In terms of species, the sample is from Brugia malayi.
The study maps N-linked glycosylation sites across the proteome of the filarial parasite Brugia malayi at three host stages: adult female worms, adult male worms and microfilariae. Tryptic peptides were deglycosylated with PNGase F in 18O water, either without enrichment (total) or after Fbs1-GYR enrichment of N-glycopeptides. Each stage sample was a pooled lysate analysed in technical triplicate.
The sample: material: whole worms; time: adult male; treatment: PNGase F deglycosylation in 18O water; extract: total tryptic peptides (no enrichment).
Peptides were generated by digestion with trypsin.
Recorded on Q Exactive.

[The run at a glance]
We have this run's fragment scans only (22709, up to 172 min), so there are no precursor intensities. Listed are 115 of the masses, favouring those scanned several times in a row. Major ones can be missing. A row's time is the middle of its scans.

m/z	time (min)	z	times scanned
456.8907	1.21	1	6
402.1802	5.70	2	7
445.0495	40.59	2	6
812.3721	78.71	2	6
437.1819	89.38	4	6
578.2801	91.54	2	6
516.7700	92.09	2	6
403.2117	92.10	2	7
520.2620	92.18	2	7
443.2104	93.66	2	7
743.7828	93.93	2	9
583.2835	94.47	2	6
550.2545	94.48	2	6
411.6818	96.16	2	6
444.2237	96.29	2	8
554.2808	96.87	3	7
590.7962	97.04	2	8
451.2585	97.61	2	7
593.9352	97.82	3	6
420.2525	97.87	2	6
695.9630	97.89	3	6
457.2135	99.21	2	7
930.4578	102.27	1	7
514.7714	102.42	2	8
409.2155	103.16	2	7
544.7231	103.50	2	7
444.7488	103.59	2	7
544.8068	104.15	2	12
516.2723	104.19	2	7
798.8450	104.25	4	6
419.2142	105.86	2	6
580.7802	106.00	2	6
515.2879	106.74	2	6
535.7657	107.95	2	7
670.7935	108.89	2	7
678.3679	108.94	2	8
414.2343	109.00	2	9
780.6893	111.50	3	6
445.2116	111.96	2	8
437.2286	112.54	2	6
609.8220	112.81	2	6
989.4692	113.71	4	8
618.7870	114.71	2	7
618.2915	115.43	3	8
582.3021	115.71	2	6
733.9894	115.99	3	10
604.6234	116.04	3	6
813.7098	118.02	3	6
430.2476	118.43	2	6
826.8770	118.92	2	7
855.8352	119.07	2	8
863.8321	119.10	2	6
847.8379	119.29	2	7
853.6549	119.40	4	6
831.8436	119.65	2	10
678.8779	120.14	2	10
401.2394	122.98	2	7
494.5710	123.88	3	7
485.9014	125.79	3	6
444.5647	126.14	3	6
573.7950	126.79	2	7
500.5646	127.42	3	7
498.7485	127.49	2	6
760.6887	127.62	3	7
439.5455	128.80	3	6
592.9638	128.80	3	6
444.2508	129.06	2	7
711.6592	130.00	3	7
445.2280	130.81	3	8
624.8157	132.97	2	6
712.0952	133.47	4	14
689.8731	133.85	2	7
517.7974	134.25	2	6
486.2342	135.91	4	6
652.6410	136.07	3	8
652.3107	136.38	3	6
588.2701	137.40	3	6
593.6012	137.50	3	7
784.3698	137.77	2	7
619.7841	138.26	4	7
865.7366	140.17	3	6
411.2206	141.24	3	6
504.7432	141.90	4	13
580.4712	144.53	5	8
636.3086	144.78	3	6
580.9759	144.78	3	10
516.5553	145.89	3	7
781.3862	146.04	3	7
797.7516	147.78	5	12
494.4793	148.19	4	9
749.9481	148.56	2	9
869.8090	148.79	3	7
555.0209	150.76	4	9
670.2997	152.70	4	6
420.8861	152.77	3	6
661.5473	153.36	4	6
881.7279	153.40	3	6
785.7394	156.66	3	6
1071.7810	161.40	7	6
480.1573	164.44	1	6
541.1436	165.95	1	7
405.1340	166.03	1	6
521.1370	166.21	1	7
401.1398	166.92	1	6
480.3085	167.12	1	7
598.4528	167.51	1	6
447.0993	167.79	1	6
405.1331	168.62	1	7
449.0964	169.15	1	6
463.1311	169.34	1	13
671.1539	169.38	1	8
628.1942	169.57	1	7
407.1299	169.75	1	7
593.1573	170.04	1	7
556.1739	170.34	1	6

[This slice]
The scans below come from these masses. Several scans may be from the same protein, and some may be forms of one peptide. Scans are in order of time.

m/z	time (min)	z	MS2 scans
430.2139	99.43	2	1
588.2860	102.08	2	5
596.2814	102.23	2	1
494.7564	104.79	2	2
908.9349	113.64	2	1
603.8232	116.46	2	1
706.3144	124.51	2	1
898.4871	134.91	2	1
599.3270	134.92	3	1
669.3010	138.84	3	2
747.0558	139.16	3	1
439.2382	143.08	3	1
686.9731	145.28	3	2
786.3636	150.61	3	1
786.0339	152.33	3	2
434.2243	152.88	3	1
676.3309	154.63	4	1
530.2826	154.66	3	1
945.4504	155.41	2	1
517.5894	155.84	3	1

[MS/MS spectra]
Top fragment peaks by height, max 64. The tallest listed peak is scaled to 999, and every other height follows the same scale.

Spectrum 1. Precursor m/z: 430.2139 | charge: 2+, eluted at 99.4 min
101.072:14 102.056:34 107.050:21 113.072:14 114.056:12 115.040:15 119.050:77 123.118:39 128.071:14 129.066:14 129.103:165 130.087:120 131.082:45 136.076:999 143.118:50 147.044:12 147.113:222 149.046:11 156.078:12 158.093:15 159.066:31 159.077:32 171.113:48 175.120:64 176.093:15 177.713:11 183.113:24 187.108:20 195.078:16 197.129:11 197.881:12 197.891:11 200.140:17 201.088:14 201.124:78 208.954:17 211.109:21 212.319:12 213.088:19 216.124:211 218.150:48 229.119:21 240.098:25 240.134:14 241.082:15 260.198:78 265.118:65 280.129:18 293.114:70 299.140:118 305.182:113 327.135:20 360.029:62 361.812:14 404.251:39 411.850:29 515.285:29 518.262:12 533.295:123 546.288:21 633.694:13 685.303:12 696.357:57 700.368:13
Fragment annotation: y1+ (147.113), y2+ (218.150), y3+ (305.182), y4+ (404.251), y5+ (533.295), y6+ (696.357), b2+ (327.135), y1-H2O+ (129.103), y1-NH3+ (130.087), y2-H2O+ (200.140), y2-NH3+ (201.124), y5-H2O+ (515.285), a2+ (299.140), int. SA-CO (131.082), int. SA (159.077), int. VS (187.108), int. EV-H2O (211.109), int. EV (229.119), int. YE-CO (265.118), int. YE (293.114), immonium E (102.056), immonium Y (136.076)
Sequences that fit: {"YYEVSAK": "99%"}

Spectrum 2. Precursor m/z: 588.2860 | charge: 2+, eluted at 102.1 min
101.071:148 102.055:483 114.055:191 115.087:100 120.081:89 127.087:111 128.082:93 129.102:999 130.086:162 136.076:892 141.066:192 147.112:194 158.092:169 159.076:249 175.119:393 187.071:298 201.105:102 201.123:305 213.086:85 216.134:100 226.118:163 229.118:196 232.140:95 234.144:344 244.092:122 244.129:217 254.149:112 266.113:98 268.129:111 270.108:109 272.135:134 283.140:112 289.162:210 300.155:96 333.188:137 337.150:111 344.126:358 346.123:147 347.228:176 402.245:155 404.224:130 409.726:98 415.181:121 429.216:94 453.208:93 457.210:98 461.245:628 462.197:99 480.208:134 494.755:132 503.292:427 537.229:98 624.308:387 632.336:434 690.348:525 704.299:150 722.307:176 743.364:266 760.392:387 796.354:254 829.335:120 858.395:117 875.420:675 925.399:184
Fragment annotation: y1+ (175.119), y2+ (289.162), y3+ (402.245), y4+ (503.292), y5+ (632.336), y6+ (760.392), y7+ (875.420), y8++ (494.755), b2+ (187.071), b3+ (300.155), b4+ (415.181), y1-NH3+ (158.092), y2-NH3+ (272.135), y6-NH3+ (743.364), y7-NH3+ (858.395), a2+ (159.076), immonium Q (101.071), immonium E (102.055)
Sequences that fit: {"ADLDQETLNR isolated at M+1": "90%", "[+42.0106]-AEDKPMDISK": "5%"}

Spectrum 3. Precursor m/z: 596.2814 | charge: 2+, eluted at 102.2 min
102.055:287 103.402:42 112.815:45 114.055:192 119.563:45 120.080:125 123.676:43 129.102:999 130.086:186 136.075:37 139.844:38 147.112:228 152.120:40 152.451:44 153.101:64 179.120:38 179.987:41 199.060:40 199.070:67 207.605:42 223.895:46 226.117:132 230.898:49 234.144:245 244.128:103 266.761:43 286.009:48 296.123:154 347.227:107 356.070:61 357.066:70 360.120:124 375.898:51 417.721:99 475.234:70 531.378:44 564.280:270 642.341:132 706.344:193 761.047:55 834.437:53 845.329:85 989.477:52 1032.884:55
Fragment annotation: y1+ (147.112), y2+ (234.144), y3+ (347.227), y6+ (706.344), y7+ (834.437), y7++ (417.721), y8++ (475.234), b1+ (114.055), b7+ (845.329), y1-H2O+ (129.102), y1-NH3+ (130.086), y6-CH4SO+ (642.341), parent-CH4SO++ (564.280), int. PM[+15.9949]D (360.120), immonium E (102.055)
Sequences that fit: {"[+42.0106]-AEDKPM[+15.9949]DISK": "99%"}

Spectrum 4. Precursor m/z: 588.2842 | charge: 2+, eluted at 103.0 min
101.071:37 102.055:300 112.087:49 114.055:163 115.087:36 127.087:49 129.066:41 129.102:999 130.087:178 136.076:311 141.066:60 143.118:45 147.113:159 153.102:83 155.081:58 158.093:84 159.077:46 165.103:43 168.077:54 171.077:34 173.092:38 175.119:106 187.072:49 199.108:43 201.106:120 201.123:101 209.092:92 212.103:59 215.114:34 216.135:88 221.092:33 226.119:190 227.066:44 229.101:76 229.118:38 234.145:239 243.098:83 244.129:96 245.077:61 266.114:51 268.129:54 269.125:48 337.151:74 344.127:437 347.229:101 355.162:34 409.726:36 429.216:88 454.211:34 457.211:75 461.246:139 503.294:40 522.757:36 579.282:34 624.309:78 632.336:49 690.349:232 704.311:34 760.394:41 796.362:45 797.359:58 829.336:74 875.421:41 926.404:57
Against scan 3, the neutral mass is about 15.99 Da lighter. The peaks in common include that scan's b1+, y1+, y2+ and y3+. Moved by the same mass, divided by the ion's charge: scan 3's b7+ to 829.336, y6+ to 690.349, y7++ to 409.726.
Fragment annotation: y1+ (147.113), y2+ (234.145), y3+ (347.229), y6+ (690.349), y7++ (409.726), b1+ (114.055), b2+ (243.098), b7+ (829.336), y1-H2O+ (129.102), y1-NH3+ (130.087), y2-H2O+ (216.135), y9-H2O++ (522.757), parent-H2O++ (579.282), int. PMD (344.127), int. PMDI (457.211), immonium E (102.055)
Sequences that fit: {"[+42.0106]-AEDKPMDISK": "99%"}

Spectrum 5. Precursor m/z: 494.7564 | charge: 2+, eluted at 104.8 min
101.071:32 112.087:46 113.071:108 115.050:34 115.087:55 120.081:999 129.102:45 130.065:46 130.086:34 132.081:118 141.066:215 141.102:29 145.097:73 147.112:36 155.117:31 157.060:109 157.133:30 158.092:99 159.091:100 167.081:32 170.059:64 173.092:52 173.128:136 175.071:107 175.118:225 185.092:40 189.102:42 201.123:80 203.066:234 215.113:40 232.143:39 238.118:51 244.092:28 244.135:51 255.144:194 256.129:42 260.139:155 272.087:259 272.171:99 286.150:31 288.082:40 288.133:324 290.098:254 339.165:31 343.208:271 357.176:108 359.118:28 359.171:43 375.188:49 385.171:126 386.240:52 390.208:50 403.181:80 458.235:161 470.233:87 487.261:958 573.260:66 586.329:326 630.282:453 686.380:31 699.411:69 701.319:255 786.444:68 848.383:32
Fragment annotation: y1+ (175.118), y2+ (232.143), y4+ (390.208), y5+ (487.261), y5++ (244.135), y6+ (586.329), y7+ (699.411), y8+ (786.444), b2+ (203.066), b3+ (290.098), b4+ (403.181), y1-NH3+ (158.092), y2-NH3+ (215.113), y3-NH3+ (286.150), y5-NH3+ (470.233), b3-H2O+ (272.087), b4-H2O+ (385.171), a2+ (175.071), a4+ (375.188), int. PSA-H2O (238.118), int. PSA (256.129), immonium R-NH3 (112.087)
Sequences that fit: {"SDSIVPSAGR": "99%"}

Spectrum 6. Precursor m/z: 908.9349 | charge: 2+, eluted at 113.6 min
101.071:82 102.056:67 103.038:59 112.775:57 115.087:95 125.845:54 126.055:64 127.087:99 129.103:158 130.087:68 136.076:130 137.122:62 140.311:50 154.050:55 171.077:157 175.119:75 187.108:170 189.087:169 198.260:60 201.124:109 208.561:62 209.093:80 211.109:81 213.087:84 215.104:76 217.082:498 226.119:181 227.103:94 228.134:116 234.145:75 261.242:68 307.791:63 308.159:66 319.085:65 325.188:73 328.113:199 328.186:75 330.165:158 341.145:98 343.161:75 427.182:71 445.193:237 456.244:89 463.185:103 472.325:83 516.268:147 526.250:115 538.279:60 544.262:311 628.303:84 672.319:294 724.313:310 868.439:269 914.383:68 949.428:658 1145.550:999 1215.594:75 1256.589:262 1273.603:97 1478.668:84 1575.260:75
Fragment annotation: y2+ (234.145), y6+ (724.313), y8+ (949.428), y10+ (1145.550), y11+ (1273.603), b2+ (217.082), b3+ (330.165), b4+ (445.193), b5+ (544.262), b6+ (672.319), b8+ (868.439), y1-H2O+ (129.103), y1-NH3+ (130.087), y11-NH3+ (1256.589), y11-H2O++ (628.303), b4-H2O+ (427.182), b5-H2O+ (526.250), a2+ (189.087), a5+ (516.268), int. DV-CO (187.108), int. PD (213.087), int. DV (215.104), int. QP (226.119), int. VQ (228.134), int. VQP (325.188), int. PDD (328.113), int. LDV (328.186), int. QPD (341.145), int. DVQ (343.161), int. LDVQ (456.244), immonium Q (101.071), immonium E (102.056), immonium Y (136.076)
Sequences that fit: {"SELDVQPVPQPDDYSK": "99%"}

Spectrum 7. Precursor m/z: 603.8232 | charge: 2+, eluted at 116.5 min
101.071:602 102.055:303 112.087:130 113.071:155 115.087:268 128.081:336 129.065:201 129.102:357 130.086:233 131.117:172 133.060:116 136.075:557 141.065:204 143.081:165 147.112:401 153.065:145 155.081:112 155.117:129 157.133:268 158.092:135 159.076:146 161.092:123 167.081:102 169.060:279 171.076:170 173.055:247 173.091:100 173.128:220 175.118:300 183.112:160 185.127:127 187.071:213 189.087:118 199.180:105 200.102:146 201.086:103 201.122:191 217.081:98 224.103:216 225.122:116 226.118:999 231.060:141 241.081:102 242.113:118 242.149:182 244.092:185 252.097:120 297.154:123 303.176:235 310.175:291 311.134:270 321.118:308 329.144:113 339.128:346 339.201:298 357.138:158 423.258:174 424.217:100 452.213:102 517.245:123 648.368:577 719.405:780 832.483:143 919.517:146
Fragment annotation: y1+ (147.112), y2+ (310.175), y3+ (423.258), y5+ (648.368), y6+ (719.405), y7+ (832.483), y8+ (919.517), b2+ (187.071), y1-H2O+ (129.102), y1-NH3+ (130.086), b2-H2O+ (169.060), b4-H2O+ (357.138), a1+ (102.055), a2+ (159.076), int. APQ (297.154), int. PQI (339.201), immonium Q (101.071), immonium Y (136.075)
Sequences that fit: {"EGTSIAPQIYK": "99%"}

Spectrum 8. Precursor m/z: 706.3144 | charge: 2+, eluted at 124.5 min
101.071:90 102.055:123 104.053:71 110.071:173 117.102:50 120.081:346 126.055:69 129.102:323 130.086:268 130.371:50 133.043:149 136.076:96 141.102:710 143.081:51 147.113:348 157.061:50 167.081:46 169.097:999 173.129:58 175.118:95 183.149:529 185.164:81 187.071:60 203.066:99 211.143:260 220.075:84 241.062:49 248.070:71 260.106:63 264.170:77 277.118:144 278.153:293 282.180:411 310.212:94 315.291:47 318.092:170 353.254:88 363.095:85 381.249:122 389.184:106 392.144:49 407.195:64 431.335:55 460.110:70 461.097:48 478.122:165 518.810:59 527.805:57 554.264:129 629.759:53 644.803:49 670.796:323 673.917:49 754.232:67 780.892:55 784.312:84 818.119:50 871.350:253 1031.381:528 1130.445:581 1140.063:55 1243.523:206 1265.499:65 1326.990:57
Fragment annotation: y1+ (147.113), y2+ (278.153), y3+ (407.195), y4+ (554.264), y6+ (784.312), y7+ (871.350), y8+ (1031.381), y9+ (1130.445), y10+ (1243.523), y11++ (670.796), b2+ (169.097), b3+ (282.180), b4+ (381.249), y1-H2O+ (129.102), y1-NH3+ (130.086), y3-H2O+ (389.184), b3-H2O+ (264.170), a2+ (141.102), a4+ (353.254), int. PI-CO (183.149), int. SD (203.066), int. PI (211.143), int. C[+57.0215]S-CO (220.075), int. C[+57.0215]S (248.070), int. VC[+57.0215] (260.106), int. FE (277.118), int. PIV (310.212), int. SDD (318.092), int. C[+57.0215]SD (363.095), int. DFE (392.144), int. C[+57.0215]SDD (478.122), immonium E (102.055), immonium M (104.053), immonium F (120.081), immonium C(cam) (133.043)
Sequences that fit: {"APIVC[+57.0215]SDDFEMK": "99%"}

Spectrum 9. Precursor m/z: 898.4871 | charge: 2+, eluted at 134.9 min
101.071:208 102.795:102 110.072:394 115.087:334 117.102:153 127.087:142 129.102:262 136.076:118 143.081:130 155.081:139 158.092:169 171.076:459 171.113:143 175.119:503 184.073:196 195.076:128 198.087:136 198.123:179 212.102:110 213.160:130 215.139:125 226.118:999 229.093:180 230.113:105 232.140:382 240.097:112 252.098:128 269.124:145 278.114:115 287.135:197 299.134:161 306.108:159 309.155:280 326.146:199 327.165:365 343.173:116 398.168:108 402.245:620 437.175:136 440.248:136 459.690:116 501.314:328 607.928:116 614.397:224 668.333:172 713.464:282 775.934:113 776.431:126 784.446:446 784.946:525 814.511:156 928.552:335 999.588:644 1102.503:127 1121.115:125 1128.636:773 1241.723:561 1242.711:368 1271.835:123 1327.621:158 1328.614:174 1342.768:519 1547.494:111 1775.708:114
Fragment annotation: y1+ (175.119), y2+ (232.140), y4+ (402.245), y5+ (501.314), y6+ (614.397), y7+ (713.464), y8+ (814.511), y9+ (928.552), y10+ (999.588), y11+ (1128.636), y12+ (1241.723), y13+ (1342.768), y15++ (784.446), b3+ (229.093), b4+ (326.146), b7+ (668.333), y1-NH3+ (158.092), y15-NH3++ (775.934), b5-NH3+ (437.175), int. VA (171.113), int. PQ-CO (198.123), int. NP (212.102), int. VL (213.160), int. TL (215.139), int. PQ (226.118), int. QT (230.113), int. GNP (269.124), int. ANT (287.135), int. PQT-H2O (309.155), int. PQT (327.165), int. PQTL (440.248), immonium Q (101.071), y15-NH3++ isotope (776.431), y15++ isotope (784.946)
Sequences that fit: {"GGNPQTLEANTVLVAVGR": "99%"}

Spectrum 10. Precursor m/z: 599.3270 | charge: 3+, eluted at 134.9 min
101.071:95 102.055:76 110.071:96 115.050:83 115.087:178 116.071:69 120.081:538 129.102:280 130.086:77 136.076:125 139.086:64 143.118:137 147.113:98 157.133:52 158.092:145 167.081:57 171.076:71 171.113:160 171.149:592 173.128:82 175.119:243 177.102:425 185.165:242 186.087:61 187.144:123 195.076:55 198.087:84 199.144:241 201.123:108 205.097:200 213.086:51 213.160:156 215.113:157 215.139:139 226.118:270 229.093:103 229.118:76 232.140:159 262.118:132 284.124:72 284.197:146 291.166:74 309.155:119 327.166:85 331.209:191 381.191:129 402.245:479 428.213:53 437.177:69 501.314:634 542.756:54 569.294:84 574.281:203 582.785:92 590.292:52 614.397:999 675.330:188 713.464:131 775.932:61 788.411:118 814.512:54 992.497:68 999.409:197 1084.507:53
The same neutral mass as scan 9, at another charge and at about the same time. The peaks in common include scan 9's b3+, y1+, y2+, y4+, y5+, y6+, y7+ and y8+.
Fragment annotation: y1+ (175.119), y2+ (232.140), y3+ (331.209), y4+ (402.245), y5+ (501.314), y6+ (614.397), y7+ (713.464), y8+ (814.512), b2+ (115.050), b3+ (229.093), y1-NH3+ (158.092), y2-NH3+ (215.113), y15-NH3++ (775.932), b5-NH3+ (437.177), int. LVA (284.197), int. PQT-H2O (309.155), int. PQT (327.166), int. LEAN (428.213), int. PQTLE (569.294), immonium Q (101.071), immonium E (102.055)
Sequences that fit: {"GGNPQTLEANTVLVAVGR": "99%"}

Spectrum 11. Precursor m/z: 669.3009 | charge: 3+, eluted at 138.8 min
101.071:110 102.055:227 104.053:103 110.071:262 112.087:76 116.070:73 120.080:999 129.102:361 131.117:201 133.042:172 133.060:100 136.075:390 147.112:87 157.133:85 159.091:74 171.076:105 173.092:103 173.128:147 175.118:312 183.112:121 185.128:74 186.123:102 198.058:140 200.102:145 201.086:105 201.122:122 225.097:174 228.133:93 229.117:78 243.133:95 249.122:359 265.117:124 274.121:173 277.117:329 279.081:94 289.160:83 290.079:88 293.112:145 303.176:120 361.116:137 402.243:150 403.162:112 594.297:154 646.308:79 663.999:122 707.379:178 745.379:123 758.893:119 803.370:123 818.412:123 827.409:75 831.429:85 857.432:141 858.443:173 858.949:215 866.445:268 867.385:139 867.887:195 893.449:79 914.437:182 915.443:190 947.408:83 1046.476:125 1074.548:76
Fragment annotation: y1+ (175.118), y2+ (303.176), y7+ (827.409), y8+ (914.437), b2+ (274.121), b3+ (403.162), immonium Q (101.071), immonium E (102.055), immonium M (104.053), immonium H (110.071), immonium R-NH3 (112.087), immonium C(cam) (133.042), y8+ isotope (915.443)
Sequences that fit: {"IC[+57.0215]EAIDC[+57.0215]VMSTAQSHQR": "90%"}

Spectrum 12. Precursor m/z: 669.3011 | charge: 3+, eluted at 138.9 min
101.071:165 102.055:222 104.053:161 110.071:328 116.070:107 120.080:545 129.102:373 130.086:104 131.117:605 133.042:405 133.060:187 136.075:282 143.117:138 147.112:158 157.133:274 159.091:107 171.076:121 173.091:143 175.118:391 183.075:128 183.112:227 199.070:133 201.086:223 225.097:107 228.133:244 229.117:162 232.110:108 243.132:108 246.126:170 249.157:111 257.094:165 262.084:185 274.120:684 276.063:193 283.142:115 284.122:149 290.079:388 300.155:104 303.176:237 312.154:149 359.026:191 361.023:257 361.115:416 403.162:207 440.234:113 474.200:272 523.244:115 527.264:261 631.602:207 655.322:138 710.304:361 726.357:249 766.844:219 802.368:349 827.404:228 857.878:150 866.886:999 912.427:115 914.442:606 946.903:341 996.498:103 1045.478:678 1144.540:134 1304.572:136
Same precursor as scan 11 and at about the same time. Recurring here: that scan's b2+, b3+, y1+, y2+, y7+ and y8+.
Fragment annotation: y1+ (175.118), y2+ (303.176), y3+ (440.234), y4+ (527.264), y5+ (655.322), y6+ (726.357), y7+ (827.404), y8+ (914.442), y9+ (1045.478), y9++ (523.244), y10+ (1144.540), y11+ (1304.572), y12++ (710.304), y13++ (766.844), y14++ (802.368), y15++ (866.886), y16++ (946.903), y16+++ (631.602), b2+ (274.120), b3+ (403.162), b4+ (474.200), y15-H2O++ (857.878), a2+ (246.126), int. TA (173.091), int. EA-H2O (183.075), int. EA (201.086), int. SH (225.097), int. ID (229.117), int. C[+57.0215]E-CO (262.084), int. DC[+57.0215] (276.063), int. C[+57.0215]E (290.079), int. AID (300.155), int. C[+57.0215]EA (361.115), immonium Q (101.071), immonium E (102.055), immonium M (104.053), immonium H (110.071), immonium C(cam) (133.042)
Sequences that fit: {"IC[+57.0215]EAIDC[+57.0215]VMSTAQSHQR": "99%"}

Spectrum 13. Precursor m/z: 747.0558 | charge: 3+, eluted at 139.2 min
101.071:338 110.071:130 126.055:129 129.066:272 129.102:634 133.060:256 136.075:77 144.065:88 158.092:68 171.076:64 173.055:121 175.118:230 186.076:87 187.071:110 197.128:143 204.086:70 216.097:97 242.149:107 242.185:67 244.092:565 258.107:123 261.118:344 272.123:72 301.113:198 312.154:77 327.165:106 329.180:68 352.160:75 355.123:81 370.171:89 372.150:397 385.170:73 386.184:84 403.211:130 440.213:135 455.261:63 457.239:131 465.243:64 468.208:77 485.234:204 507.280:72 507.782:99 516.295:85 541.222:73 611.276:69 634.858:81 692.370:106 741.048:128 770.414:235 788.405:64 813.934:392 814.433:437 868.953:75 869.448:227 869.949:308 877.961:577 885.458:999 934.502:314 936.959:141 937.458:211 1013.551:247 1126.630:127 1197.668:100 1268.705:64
Fragment annotation: none made
Sequences that fit: none found

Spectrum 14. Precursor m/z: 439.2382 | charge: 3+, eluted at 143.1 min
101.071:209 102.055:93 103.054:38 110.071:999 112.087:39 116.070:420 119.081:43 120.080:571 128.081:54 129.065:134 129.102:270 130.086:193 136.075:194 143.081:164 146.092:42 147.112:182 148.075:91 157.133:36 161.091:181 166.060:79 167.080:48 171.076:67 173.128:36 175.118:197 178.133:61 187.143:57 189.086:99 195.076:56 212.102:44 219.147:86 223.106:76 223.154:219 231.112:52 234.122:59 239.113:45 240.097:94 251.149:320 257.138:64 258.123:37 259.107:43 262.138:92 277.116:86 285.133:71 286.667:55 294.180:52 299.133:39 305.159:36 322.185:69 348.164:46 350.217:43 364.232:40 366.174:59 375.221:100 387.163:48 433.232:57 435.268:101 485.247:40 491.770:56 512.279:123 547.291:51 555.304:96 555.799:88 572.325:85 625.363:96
Fragment annotation: y1+ (147.112), y2+ (262.138), y3+ (375.221), y4+ (512.279), y5+ (625.363), b2+ (189.086), y1-H2O+ (129.102), y1-NH3+ (130.086), y8-NH3++ (491.770), y9-H2O++ (555.304), y9-NH3++ (555.799), b2-H2O+ (171.076), b3-H2O+ (299.133), a2+ (161.091), parent-H2O+++ (433.232), int. IH-CO (223.154), int. IH (251.149), int. VIH (350.217), int. IHL (364.232), int. HLD (366.174), immonium Q (101.071), immonium H (110.071), immonium F (120.080)
Sequences that fit: {"STQQFVIHLDK": "99%"}

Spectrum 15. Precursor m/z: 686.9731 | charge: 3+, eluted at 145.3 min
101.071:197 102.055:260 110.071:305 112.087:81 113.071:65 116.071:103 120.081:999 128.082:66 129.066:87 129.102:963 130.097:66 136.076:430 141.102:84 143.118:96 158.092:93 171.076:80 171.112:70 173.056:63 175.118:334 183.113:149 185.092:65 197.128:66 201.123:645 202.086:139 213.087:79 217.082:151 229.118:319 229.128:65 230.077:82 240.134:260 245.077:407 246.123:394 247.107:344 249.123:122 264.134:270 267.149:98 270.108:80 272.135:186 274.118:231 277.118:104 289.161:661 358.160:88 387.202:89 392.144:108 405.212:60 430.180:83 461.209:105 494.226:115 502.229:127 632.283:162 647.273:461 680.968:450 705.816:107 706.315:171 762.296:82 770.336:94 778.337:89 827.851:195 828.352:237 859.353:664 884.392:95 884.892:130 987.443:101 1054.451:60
Fragment annotation: y1+ (175.118), y2+ (289.161), y4+ (461.209), y6+ (647.273), y7+ (762.296), y8+ (859.353), y8++ (430.180), y9+ (987.443), y9++ (494.226), y11++ (632.283), y12++ (705.816), y13++ (770.336), y14++ (827.851), y15++ (884.392), b3+ (405.212), y1-NH3+ (158.092), y2-NH3+ (272.135), b2-H2O+ (274.118), b3-H2O+ (387.202), b4-H2O+ (502.229), b6-H2O+ (778.337), b8-H2O+ (1054.451), a1+ (101.071), a2+ (264.134), parent-H2O+++ (680.968), int. DG (173.056), int. PD-CO (185.092), int. ID-CO (201.123), int. PD (213.087), int. DE-CO (217.082), int. ID (229.118), int. DN (230.077), int. DE (245.077), int. EF-CO (249.123), int. PDG (270.108), int. EF (277.118), int. IDE (358.160), int. DEF (392.144), immonium E (102.055), immonium R-NH3 (112.087), immonium F (120.081), immonium Y (136.076), y12++ isotope (706.315), y14++ isotope (828.352), y15++ isotope (884.892)
Sequences that fit: {"QYIDEFFEKPDGEGDNR": "99%"}

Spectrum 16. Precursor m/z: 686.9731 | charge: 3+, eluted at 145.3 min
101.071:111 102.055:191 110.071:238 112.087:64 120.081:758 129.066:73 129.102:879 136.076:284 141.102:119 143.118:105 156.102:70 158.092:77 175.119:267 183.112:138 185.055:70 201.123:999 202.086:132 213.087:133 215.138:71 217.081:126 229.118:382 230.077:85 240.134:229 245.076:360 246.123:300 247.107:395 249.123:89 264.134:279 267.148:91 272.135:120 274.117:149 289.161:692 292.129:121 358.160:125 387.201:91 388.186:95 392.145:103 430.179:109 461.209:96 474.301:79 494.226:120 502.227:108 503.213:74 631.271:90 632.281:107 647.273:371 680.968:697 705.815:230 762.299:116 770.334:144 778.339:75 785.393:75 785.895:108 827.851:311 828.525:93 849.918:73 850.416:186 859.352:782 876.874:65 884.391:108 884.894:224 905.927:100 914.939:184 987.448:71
Same precursor as scan 15 and at about the same time. Recurring here: that scan's y8++, y9+, y9++, y11++, y12++, y13++, y14++ and y15++.
Fragment annotation: y1+ (175.119), y2+ (289.161), y4+ (461.209), y6+ (647.273), y7+ (762.299), y8+ (859.352), y8++ (430.179), y9+ (987.448), y9++ (494.226), y11++ (632.281), y12++ (705.815), y13++ (770.334), y14++ (827.851), y15++ (884.391), b2+ (292.129), y1-NH3+ (158.092), y2-NH3+ (272.135), b2-H2O+ (274.117), b3-H2O+ (387.201), b3-NH3+ (388.186), b4-H2O+ (502.227), b4-NH3+ (503.213), b5-H2O+ (631.271), b6-H2O+ (778.339), b15-H2O++ (876.874), a1+ (101.071), a2+ (264.134), parent-H2O+++ (680.968), int. ID-CO (201.123), int. PD (213.087), int. DE-CO (217.081), int. ID (229.118), int. DN (230.077), int. DE (245.076), int. IDE (358.160), int. DEF (392.145), immonium E (102.055), immonium R-NH3 (112.087), immonium F (120.081), immonium Y (136.076), y15++ isotope (884.894)
Sequences that fit: {"QYIDEFFEKPDGEGDNR": "99%"}

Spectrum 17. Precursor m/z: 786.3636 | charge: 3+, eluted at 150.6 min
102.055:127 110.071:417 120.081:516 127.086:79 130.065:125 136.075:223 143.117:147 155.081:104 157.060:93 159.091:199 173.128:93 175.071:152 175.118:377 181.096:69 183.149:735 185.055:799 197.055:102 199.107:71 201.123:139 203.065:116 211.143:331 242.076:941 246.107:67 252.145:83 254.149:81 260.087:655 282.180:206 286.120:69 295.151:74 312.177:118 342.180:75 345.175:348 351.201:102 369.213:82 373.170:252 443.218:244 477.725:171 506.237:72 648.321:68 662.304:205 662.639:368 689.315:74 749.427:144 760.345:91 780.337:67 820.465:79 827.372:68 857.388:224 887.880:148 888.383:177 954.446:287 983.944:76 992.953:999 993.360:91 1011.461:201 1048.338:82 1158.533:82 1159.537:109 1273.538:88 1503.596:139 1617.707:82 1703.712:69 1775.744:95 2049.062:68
Fragment annotation: y1+ (175.118), y2+ (312.177), y3+ (443.218), y6+ (760.345), y7+ (857.388), y8+ (954.446), y8++ (477.725), y9+ (1011.461), y9++ (506.237), y10+ (1158.533), y11+ (1273.538), y13+ (1503.596), y15+ (1703.712), y16++ (887.880), y18++ (992.953), b2+ (203.065), b3+ (260.087), b4+ (373.170), y2-NH3+ (295.151), y18-H2O++ (983.944), b2-H2O+ (185.055), b3-H2O+ (242.076), a2+ (175.071), a4+ (345.175), int. GP-CO (127.086), int. GP (155.081), int. SL-CO (173.128), int. PT-H2O (181.096), int. LP-CO (183.149), int. PT (199.107), int. SL (201.123), int. LP (211.143), int. PIA (282.180), int. PIAS (369.213), immonium H (110.071), immonium F (120.081), y16++ isotope (888.383), y10+ isotope (1159.537)
Sequences that fit: {"N[+0.9840]SGLPIASLDDDFGPPTTDMHR": "95%"}

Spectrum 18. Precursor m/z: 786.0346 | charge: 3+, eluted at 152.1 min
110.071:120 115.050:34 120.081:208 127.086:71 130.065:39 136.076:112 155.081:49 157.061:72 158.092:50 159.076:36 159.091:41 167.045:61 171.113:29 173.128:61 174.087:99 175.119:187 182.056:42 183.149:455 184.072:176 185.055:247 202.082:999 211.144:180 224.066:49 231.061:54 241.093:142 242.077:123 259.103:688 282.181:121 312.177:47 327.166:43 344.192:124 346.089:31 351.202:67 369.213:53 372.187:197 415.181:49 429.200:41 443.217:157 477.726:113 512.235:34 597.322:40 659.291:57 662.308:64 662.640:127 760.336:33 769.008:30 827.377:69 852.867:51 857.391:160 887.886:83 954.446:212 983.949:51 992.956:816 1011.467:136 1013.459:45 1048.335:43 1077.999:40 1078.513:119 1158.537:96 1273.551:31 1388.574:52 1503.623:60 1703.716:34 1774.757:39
Against scan 17, the neutral mass is about 0.99 Da lighter. The peaks in common include scan 17's y8++, y9+, y10+, y11+, y13+, y15+, y16++ and y18++. Shifted by that mass: that scan's b2+ to 202.082, b3+ to 259.103, b4+ to 372.187.
Fragment annotation: y1+ (175.119), y2+ (312.177), y3+ (443.217), y5+ (659.291), y6+ (760.336), y7+ (857.391), y7++ (429.200), y8+ (954.446), y8++ (477.726), y9+ (1011.467), y10+ (1158.537), y11+ (1273.551), y13+ (1503.623), y15+ (1703.716), y16+ (1774.757), y16++ (887.886), y18++ (992.956), y20++ (1077.999), b2+ (202.082), b3+ (259.103), b4+ (372.187), y1-NH3+ (158.092), y18-H2O++ (983.949), b2-H2O+ (184.072), b2-NH3+ (185.055), b3-H2O+ (241.093), b3-NH3+ (242.077), a2+ (174.087), a4+ (344.192), int. GP-CO (127.086), int. GP (155.081), int. AS (159.076), int. GL (171.113), int. LP-CO (183.149), int. LP (211.144), int. DD (231.061), int. PIA (282.181), int. DDD (346.089), int. PIAS (369.213), int. PTTD (415.181), int. PPTTD (512.235), int. PIASLD (597.322), immonium H (110.071), immonium F (120.081)
Sequences that fit: {"NSGLPIASLDDDFGPPTTDMHR": "99%"}

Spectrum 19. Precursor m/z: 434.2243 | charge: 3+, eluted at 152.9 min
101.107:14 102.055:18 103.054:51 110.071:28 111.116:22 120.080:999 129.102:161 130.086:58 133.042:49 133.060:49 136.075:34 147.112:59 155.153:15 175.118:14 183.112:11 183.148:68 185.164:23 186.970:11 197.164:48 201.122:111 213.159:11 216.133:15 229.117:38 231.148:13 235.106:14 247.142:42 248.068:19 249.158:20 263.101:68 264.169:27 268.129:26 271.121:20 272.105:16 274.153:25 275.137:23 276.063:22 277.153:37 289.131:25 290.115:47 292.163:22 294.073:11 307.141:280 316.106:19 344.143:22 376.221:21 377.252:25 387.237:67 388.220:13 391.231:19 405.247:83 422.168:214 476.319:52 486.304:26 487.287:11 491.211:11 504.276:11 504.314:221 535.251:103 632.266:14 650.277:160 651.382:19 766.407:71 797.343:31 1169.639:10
Fragment annotation: y1+ (147.112), y2+ (307.141), y3+ (422.168), y4+ (535.251), y4++ (268.129), y5+ (650.277), y6+ (797.343), b2+ (292.163), b3+ (405.247), b4+ (504.314), b5+ (651.382), b6+ (766.407), y1-H2O+ (129.102), y1-NH3+ (130.086), y2-H2O+ (289.131), y2-NH3+ (290.115), y5-H2O+ (632.266), b2-H2O+ (274.153), b2-NH3+ (275.137), b3-H2O+ (387.237), b3-NH3+ (388.220), b4-H2O+ (486.304), b4-NH3+ (487.287), a1+ (101.107), a2+ (264.169), a3+ (377.252), a4+ (476.319), int. LV-CO (185.164), int. DI-CO (201.122), int. LV (213.159), int. DI (229.117), int. FD-CO (235.106), int. VF (247.142), int. DC[+57.0215]-CO (248.068), int. YL-CO (249.158), int. FD (263.101), int. DC[+57.0215] (276.063), int. YL (277.153), int. DID (344.143), int. YLV (376.221), int. FDID (491.211), immonium F (120.080), immonium C(cam) (133.042), immonium Y (136.075)
Sequences that fit: {"KYLVFDIDC[+57.0215]K": "99%"}

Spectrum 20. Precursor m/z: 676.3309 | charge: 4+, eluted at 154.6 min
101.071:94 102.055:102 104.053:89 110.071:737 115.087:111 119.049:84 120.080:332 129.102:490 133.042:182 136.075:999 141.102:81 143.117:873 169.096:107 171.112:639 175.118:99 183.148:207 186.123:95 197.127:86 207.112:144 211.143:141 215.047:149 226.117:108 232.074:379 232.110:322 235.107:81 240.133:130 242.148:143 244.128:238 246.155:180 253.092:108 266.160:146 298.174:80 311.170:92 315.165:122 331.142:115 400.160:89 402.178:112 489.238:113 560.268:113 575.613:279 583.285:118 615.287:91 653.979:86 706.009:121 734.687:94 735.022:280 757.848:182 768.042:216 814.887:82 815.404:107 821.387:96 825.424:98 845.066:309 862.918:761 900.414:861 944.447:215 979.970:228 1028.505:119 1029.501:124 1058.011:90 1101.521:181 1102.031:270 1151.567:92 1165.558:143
Fragment annotation: y1+ (175.118), y2+ (246.155), y4+ (489.238), y8+ (900.414), y9+ (1028.505), y10+ (1165.558), y10++ (583.285), y13++ (757.848), y15++ (862.918), y15+++ (575.613), y16++ (944.447), y17++ (979.970), y18++ (1029.501), y19++ (1058.011), y20++ (1101.521), y20+++ (734.687), b2+ (171.112), b3+ (242.148), b4+ (402.178), b9+ (815.404), a2+ (143.117), int. PA-CO (141.102), int. PA (169.096), int. PL-CO (183.148), int. AY-CO (207.112), int. PL (211.143), int. VSG-H2O (226.117), int. AC[+57.0215] (232.074), int. AY (235.107), int. VSG (244.128), int. DH (253.092), int. HK (266.160), int. PLS (298.174), int. SGVA (315.165), int. VAC[+57.0215] (331.142), int. FDH (400.160), int. PLSFD (560.268), immonium E (102.055), immonium H (110.071), immonium F (120.080), immonium C(cam) (133.042), immonium Y (136.075), y20++ isotope (1102.031)
Sequences that fit: {"AVAC[+57.0215]VSGVAYPLSFDHKPANENEAR": "99%"}

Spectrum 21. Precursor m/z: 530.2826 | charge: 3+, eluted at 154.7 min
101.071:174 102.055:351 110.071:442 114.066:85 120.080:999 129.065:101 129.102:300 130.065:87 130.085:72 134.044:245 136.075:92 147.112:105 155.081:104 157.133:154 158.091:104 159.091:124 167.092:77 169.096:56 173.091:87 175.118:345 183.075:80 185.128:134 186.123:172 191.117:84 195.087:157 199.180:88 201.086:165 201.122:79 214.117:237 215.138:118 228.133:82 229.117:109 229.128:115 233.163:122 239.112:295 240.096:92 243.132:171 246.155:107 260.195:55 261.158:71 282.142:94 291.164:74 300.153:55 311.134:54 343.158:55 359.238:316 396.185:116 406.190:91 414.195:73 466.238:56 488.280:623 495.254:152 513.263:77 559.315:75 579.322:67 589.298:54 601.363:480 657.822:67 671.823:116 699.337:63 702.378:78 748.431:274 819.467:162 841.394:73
Fragment annotation: y1+ (175.118), y2+ (246.155), y3+ (359.238), y4+ (488.280), y5+ (601.363), y6+ (748.431), y7+ (819.467), b2+ (201.086), b3+ (300.153), b4+ (414.195), b5+ (513.263), b8+ (841.394), y1-NH3+ (158.091), y2-NH3+ (229.128), y10-H2O++ (579.322), b2-H2O+ (183.075), b3-H2O+ (282.142), b4-H2O+ (396.185), b5-H2O+ (495.254), a1+ (102.055), a2+ (173.091), int. IA-CO (157.133), int. IA (185.128), int. VN-CO (186.123), int. VE-CO (201.122), int. VN (214.117), int. IE-CO (215.138), int. VE (229.117), int. FI-CO (233.163), int. IE (243.132), int. FI (261.158), int. NVE (343.158), immonium Q (101.071), immonium F (120.080)
Sequences that fit: {"EAVNVEQAFIEIAR": "99%"}

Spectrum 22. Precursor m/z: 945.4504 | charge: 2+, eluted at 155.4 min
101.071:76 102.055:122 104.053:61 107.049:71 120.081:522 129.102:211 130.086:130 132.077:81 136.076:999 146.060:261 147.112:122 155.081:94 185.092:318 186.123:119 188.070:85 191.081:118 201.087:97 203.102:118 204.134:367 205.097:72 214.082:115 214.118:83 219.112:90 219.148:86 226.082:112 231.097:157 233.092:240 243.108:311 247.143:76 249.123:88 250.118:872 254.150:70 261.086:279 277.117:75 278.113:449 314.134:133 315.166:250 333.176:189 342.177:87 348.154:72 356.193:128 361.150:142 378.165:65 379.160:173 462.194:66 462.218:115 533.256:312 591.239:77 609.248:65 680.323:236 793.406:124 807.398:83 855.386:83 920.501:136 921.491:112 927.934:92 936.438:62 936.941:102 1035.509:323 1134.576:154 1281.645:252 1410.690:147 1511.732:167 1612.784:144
Fragment annotation: y1+ (147.112), y2+ (204.134), y3+ (333.176), y4+ (462.218), y5+ (533.256), y6+ (680.323), y7+ (793.406), y9+ (1035.509), y10+ (1134.576), y11+ (1281.645), y12+ (1410.690), y13+ (1511.732), y14+ (1612.784), b2+ (278.113), b3+ (379.160), b5+ (609.248), b7+ (855.386), y1-H2O+ (129.102), y1-NH3+ (130.086), y2-H2O+ (186.123), y3-H2O+ (315.166), b2-NH3+ (261.086), b3-H2O+ (361.150), b4-H2O+ (462.194), b5-H2O+ (591.239), a2+ (250.118), parent-H2O++ (936.438), parent-NH3++ (936.941), int. TT-H2O (185.092), int. AE (201.087), int. TT (203.102), int. VN (214.118), int. FA (219.112), int. FV-CO (219.148), int. TE (231.097), int. NQ (243.108), int. FV (247.143), int. EF-CO (249.123), int. EF (277.117), int. VNQ (342.177), int. FAE (348.154), int. NQL (356.193), int. TEF (378.165), immonium Q (101.071), immonium E (102.055), immonium F (120.081), immonium Y (136.076)
Sequences that fit: {"NYTTEFVNQLFAEEGK": "99%"}

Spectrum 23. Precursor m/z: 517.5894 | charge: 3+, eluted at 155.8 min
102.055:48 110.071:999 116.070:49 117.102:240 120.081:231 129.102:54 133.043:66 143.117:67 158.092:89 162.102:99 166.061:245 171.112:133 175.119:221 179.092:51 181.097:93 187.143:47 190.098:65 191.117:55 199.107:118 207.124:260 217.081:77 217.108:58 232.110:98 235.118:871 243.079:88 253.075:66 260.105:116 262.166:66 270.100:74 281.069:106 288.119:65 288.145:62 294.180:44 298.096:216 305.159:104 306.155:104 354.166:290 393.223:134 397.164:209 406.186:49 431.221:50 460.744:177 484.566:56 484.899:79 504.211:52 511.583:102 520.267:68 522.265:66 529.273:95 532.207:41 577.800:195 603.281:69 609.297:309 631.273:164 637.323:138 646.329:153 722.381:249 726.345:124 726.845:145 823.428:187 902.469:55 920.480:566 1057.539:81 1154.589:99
Fragment annotation: y1+ (175.119), y3+ (393.223), y4+ (522.265), y5+ (609.297), y6+ (722.381), y7+ (823.428), y8+ (920.480), y8++ (460.744), y9+ (1057.539), y9++ (529.273), y10+ (1154.589), y10++ (577.800), y11++ (646.329), y11+++ (431.221), y12++ (726.345), y12+++ (484.566), b2+ (260.105), b3+ (397.164), b5+ (631.273), y1-NH3+ (158.092), y2-NH3+ (305.159), y8-H2O+ (902.469), y9-H2O++ (520.267), y11-H2O++ (637.323), b7-H2O++ (406.186), a2+ (232.110), a5+ (603.281), parent-H2O+++ (511.583), int. PT-CO (171.112), int. PT-H2O (181.097), int. PT (199.107), int. HP-CO (207.124), int. SE (217.081), int. HP (235.118), int. C[+57.0215]H-CO (270.100), int. SEA (288.119), int. C[+57.0215]H (298.096), int. C[+57.0215]HPH (532.207), immonium E (102.055), immonium H (110.071), immonium F (120.081), immonium C(cam) (133.043), y12+++ isotope (484.899), y12++ isotope (726.845)
Sequences that fit: {"VC[+57.0215]HPHPTLSEAFR": "99%"}

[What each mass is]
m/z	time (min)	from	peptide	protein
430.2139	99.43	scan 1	YYEVSAK	Bma-rab-7
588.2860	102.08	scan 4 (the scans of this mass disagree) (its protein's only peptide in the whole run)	[+42.0106]-AEDKPMDISK	ADP/ATP translocase (A0A0H5S8N9) (rests on one peptide)
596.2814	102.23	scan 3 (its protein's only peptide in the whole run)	[+42.0106]-AEDKPM[+15.9949]DISK	ADP/ATP translocase (A0A0H5S8N9) (rests on one peptide)
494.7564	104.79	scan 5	SDSIVPSAGR	bma-pfk-1.1.1
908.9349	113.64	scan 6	SELDVQPVPQPDDYSK	Bm9329 (A0A4E9FH70)
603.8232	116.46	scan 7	EGTSIAPQIYK	bma-pfk-1.1.1
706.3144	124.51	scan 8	APIVC[+57.0215]SDDFEMK	Bm9329 (A0A4E9FH70)
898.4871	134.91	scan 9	GGNPQTLEANTVLVAVGR	bma-dld-1
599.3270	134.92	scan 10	GGNPQTLEANTVLVAVGR	bma-dld-1
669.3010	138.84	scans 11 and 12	IC[+57.0215]EAIDC[+57.0215]VMSTAQSHQR	bma-pfk-1.1.1
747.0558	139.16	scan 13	no label	-
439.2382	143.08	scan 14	STQQFVIHLDK	bma-ppm-2
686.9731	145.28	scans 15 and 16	QYIDEFFEKPDGEGDNR	Bm9329 (A0A4E9FH70)
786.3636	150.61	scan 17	N[+0.9840]SGLPIASLDDDFGPPTTDMHR	bma-pfk-1.1.1
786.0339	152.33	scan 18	NSGLPIASLDDDFGPPTTDMHR	bma-pfk-1.1.1
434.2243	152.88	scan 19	KYLVFDIDC[+57.0215]K	Bm9329 (A0A4E9FH70)
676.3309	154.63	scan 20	AVAC[+57.0215]VSGVAYPLSFDHKPANENEAR	bma-ppm-2
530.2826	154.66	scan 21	EAVNVEQAFIEIAR	Bma-rab-7
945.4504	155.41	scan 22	NYTTEFVNQLFAEEGK	bma-pfk-1.1.1
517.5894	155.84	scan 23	VC[+57.0215]HPHPTLSEAFR	bma-dld-1

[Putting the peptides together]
- Scans 1 and 21: 2 peptides of BMA-RAB-7, isoform c (Bma-rab-7, A0A1P6BLP4). These scans cover residues 156-176 of its 212 residues.
- Scans 5, 7, 11, 12, 17, 18 and 22: 5 peptides of ATP-dependent 6-phosphofructokinase (bma-pfk-1.1.1, A0A0H5S305). These scans cover residues 33-54, 61-81, 252-268 and 703-718 of its 845 residues.
- Scans 6, 8, 15, 16 and 19: 4 peptides of Bm9329 (Bm9329, A0A4E9FH70). These scans cover residues 22-33, 53-69, 168-177 and 194-209 of its 246 residues.
- Scans 9, 10 and 23: 2 peptides of Dihydrolipoyl dehydrogenase (bma-dld-1, A0A0H5SDW3). These scans cover residues 304-321 and 489-501 of its 515 residues.
- Scans 14 and 20: 2 peptides of protein-serine/threonine phosphatase (bma-ppm-2, A0A1U7F471). These scans cover residues 139-163 and 359-369 of its 379 residues.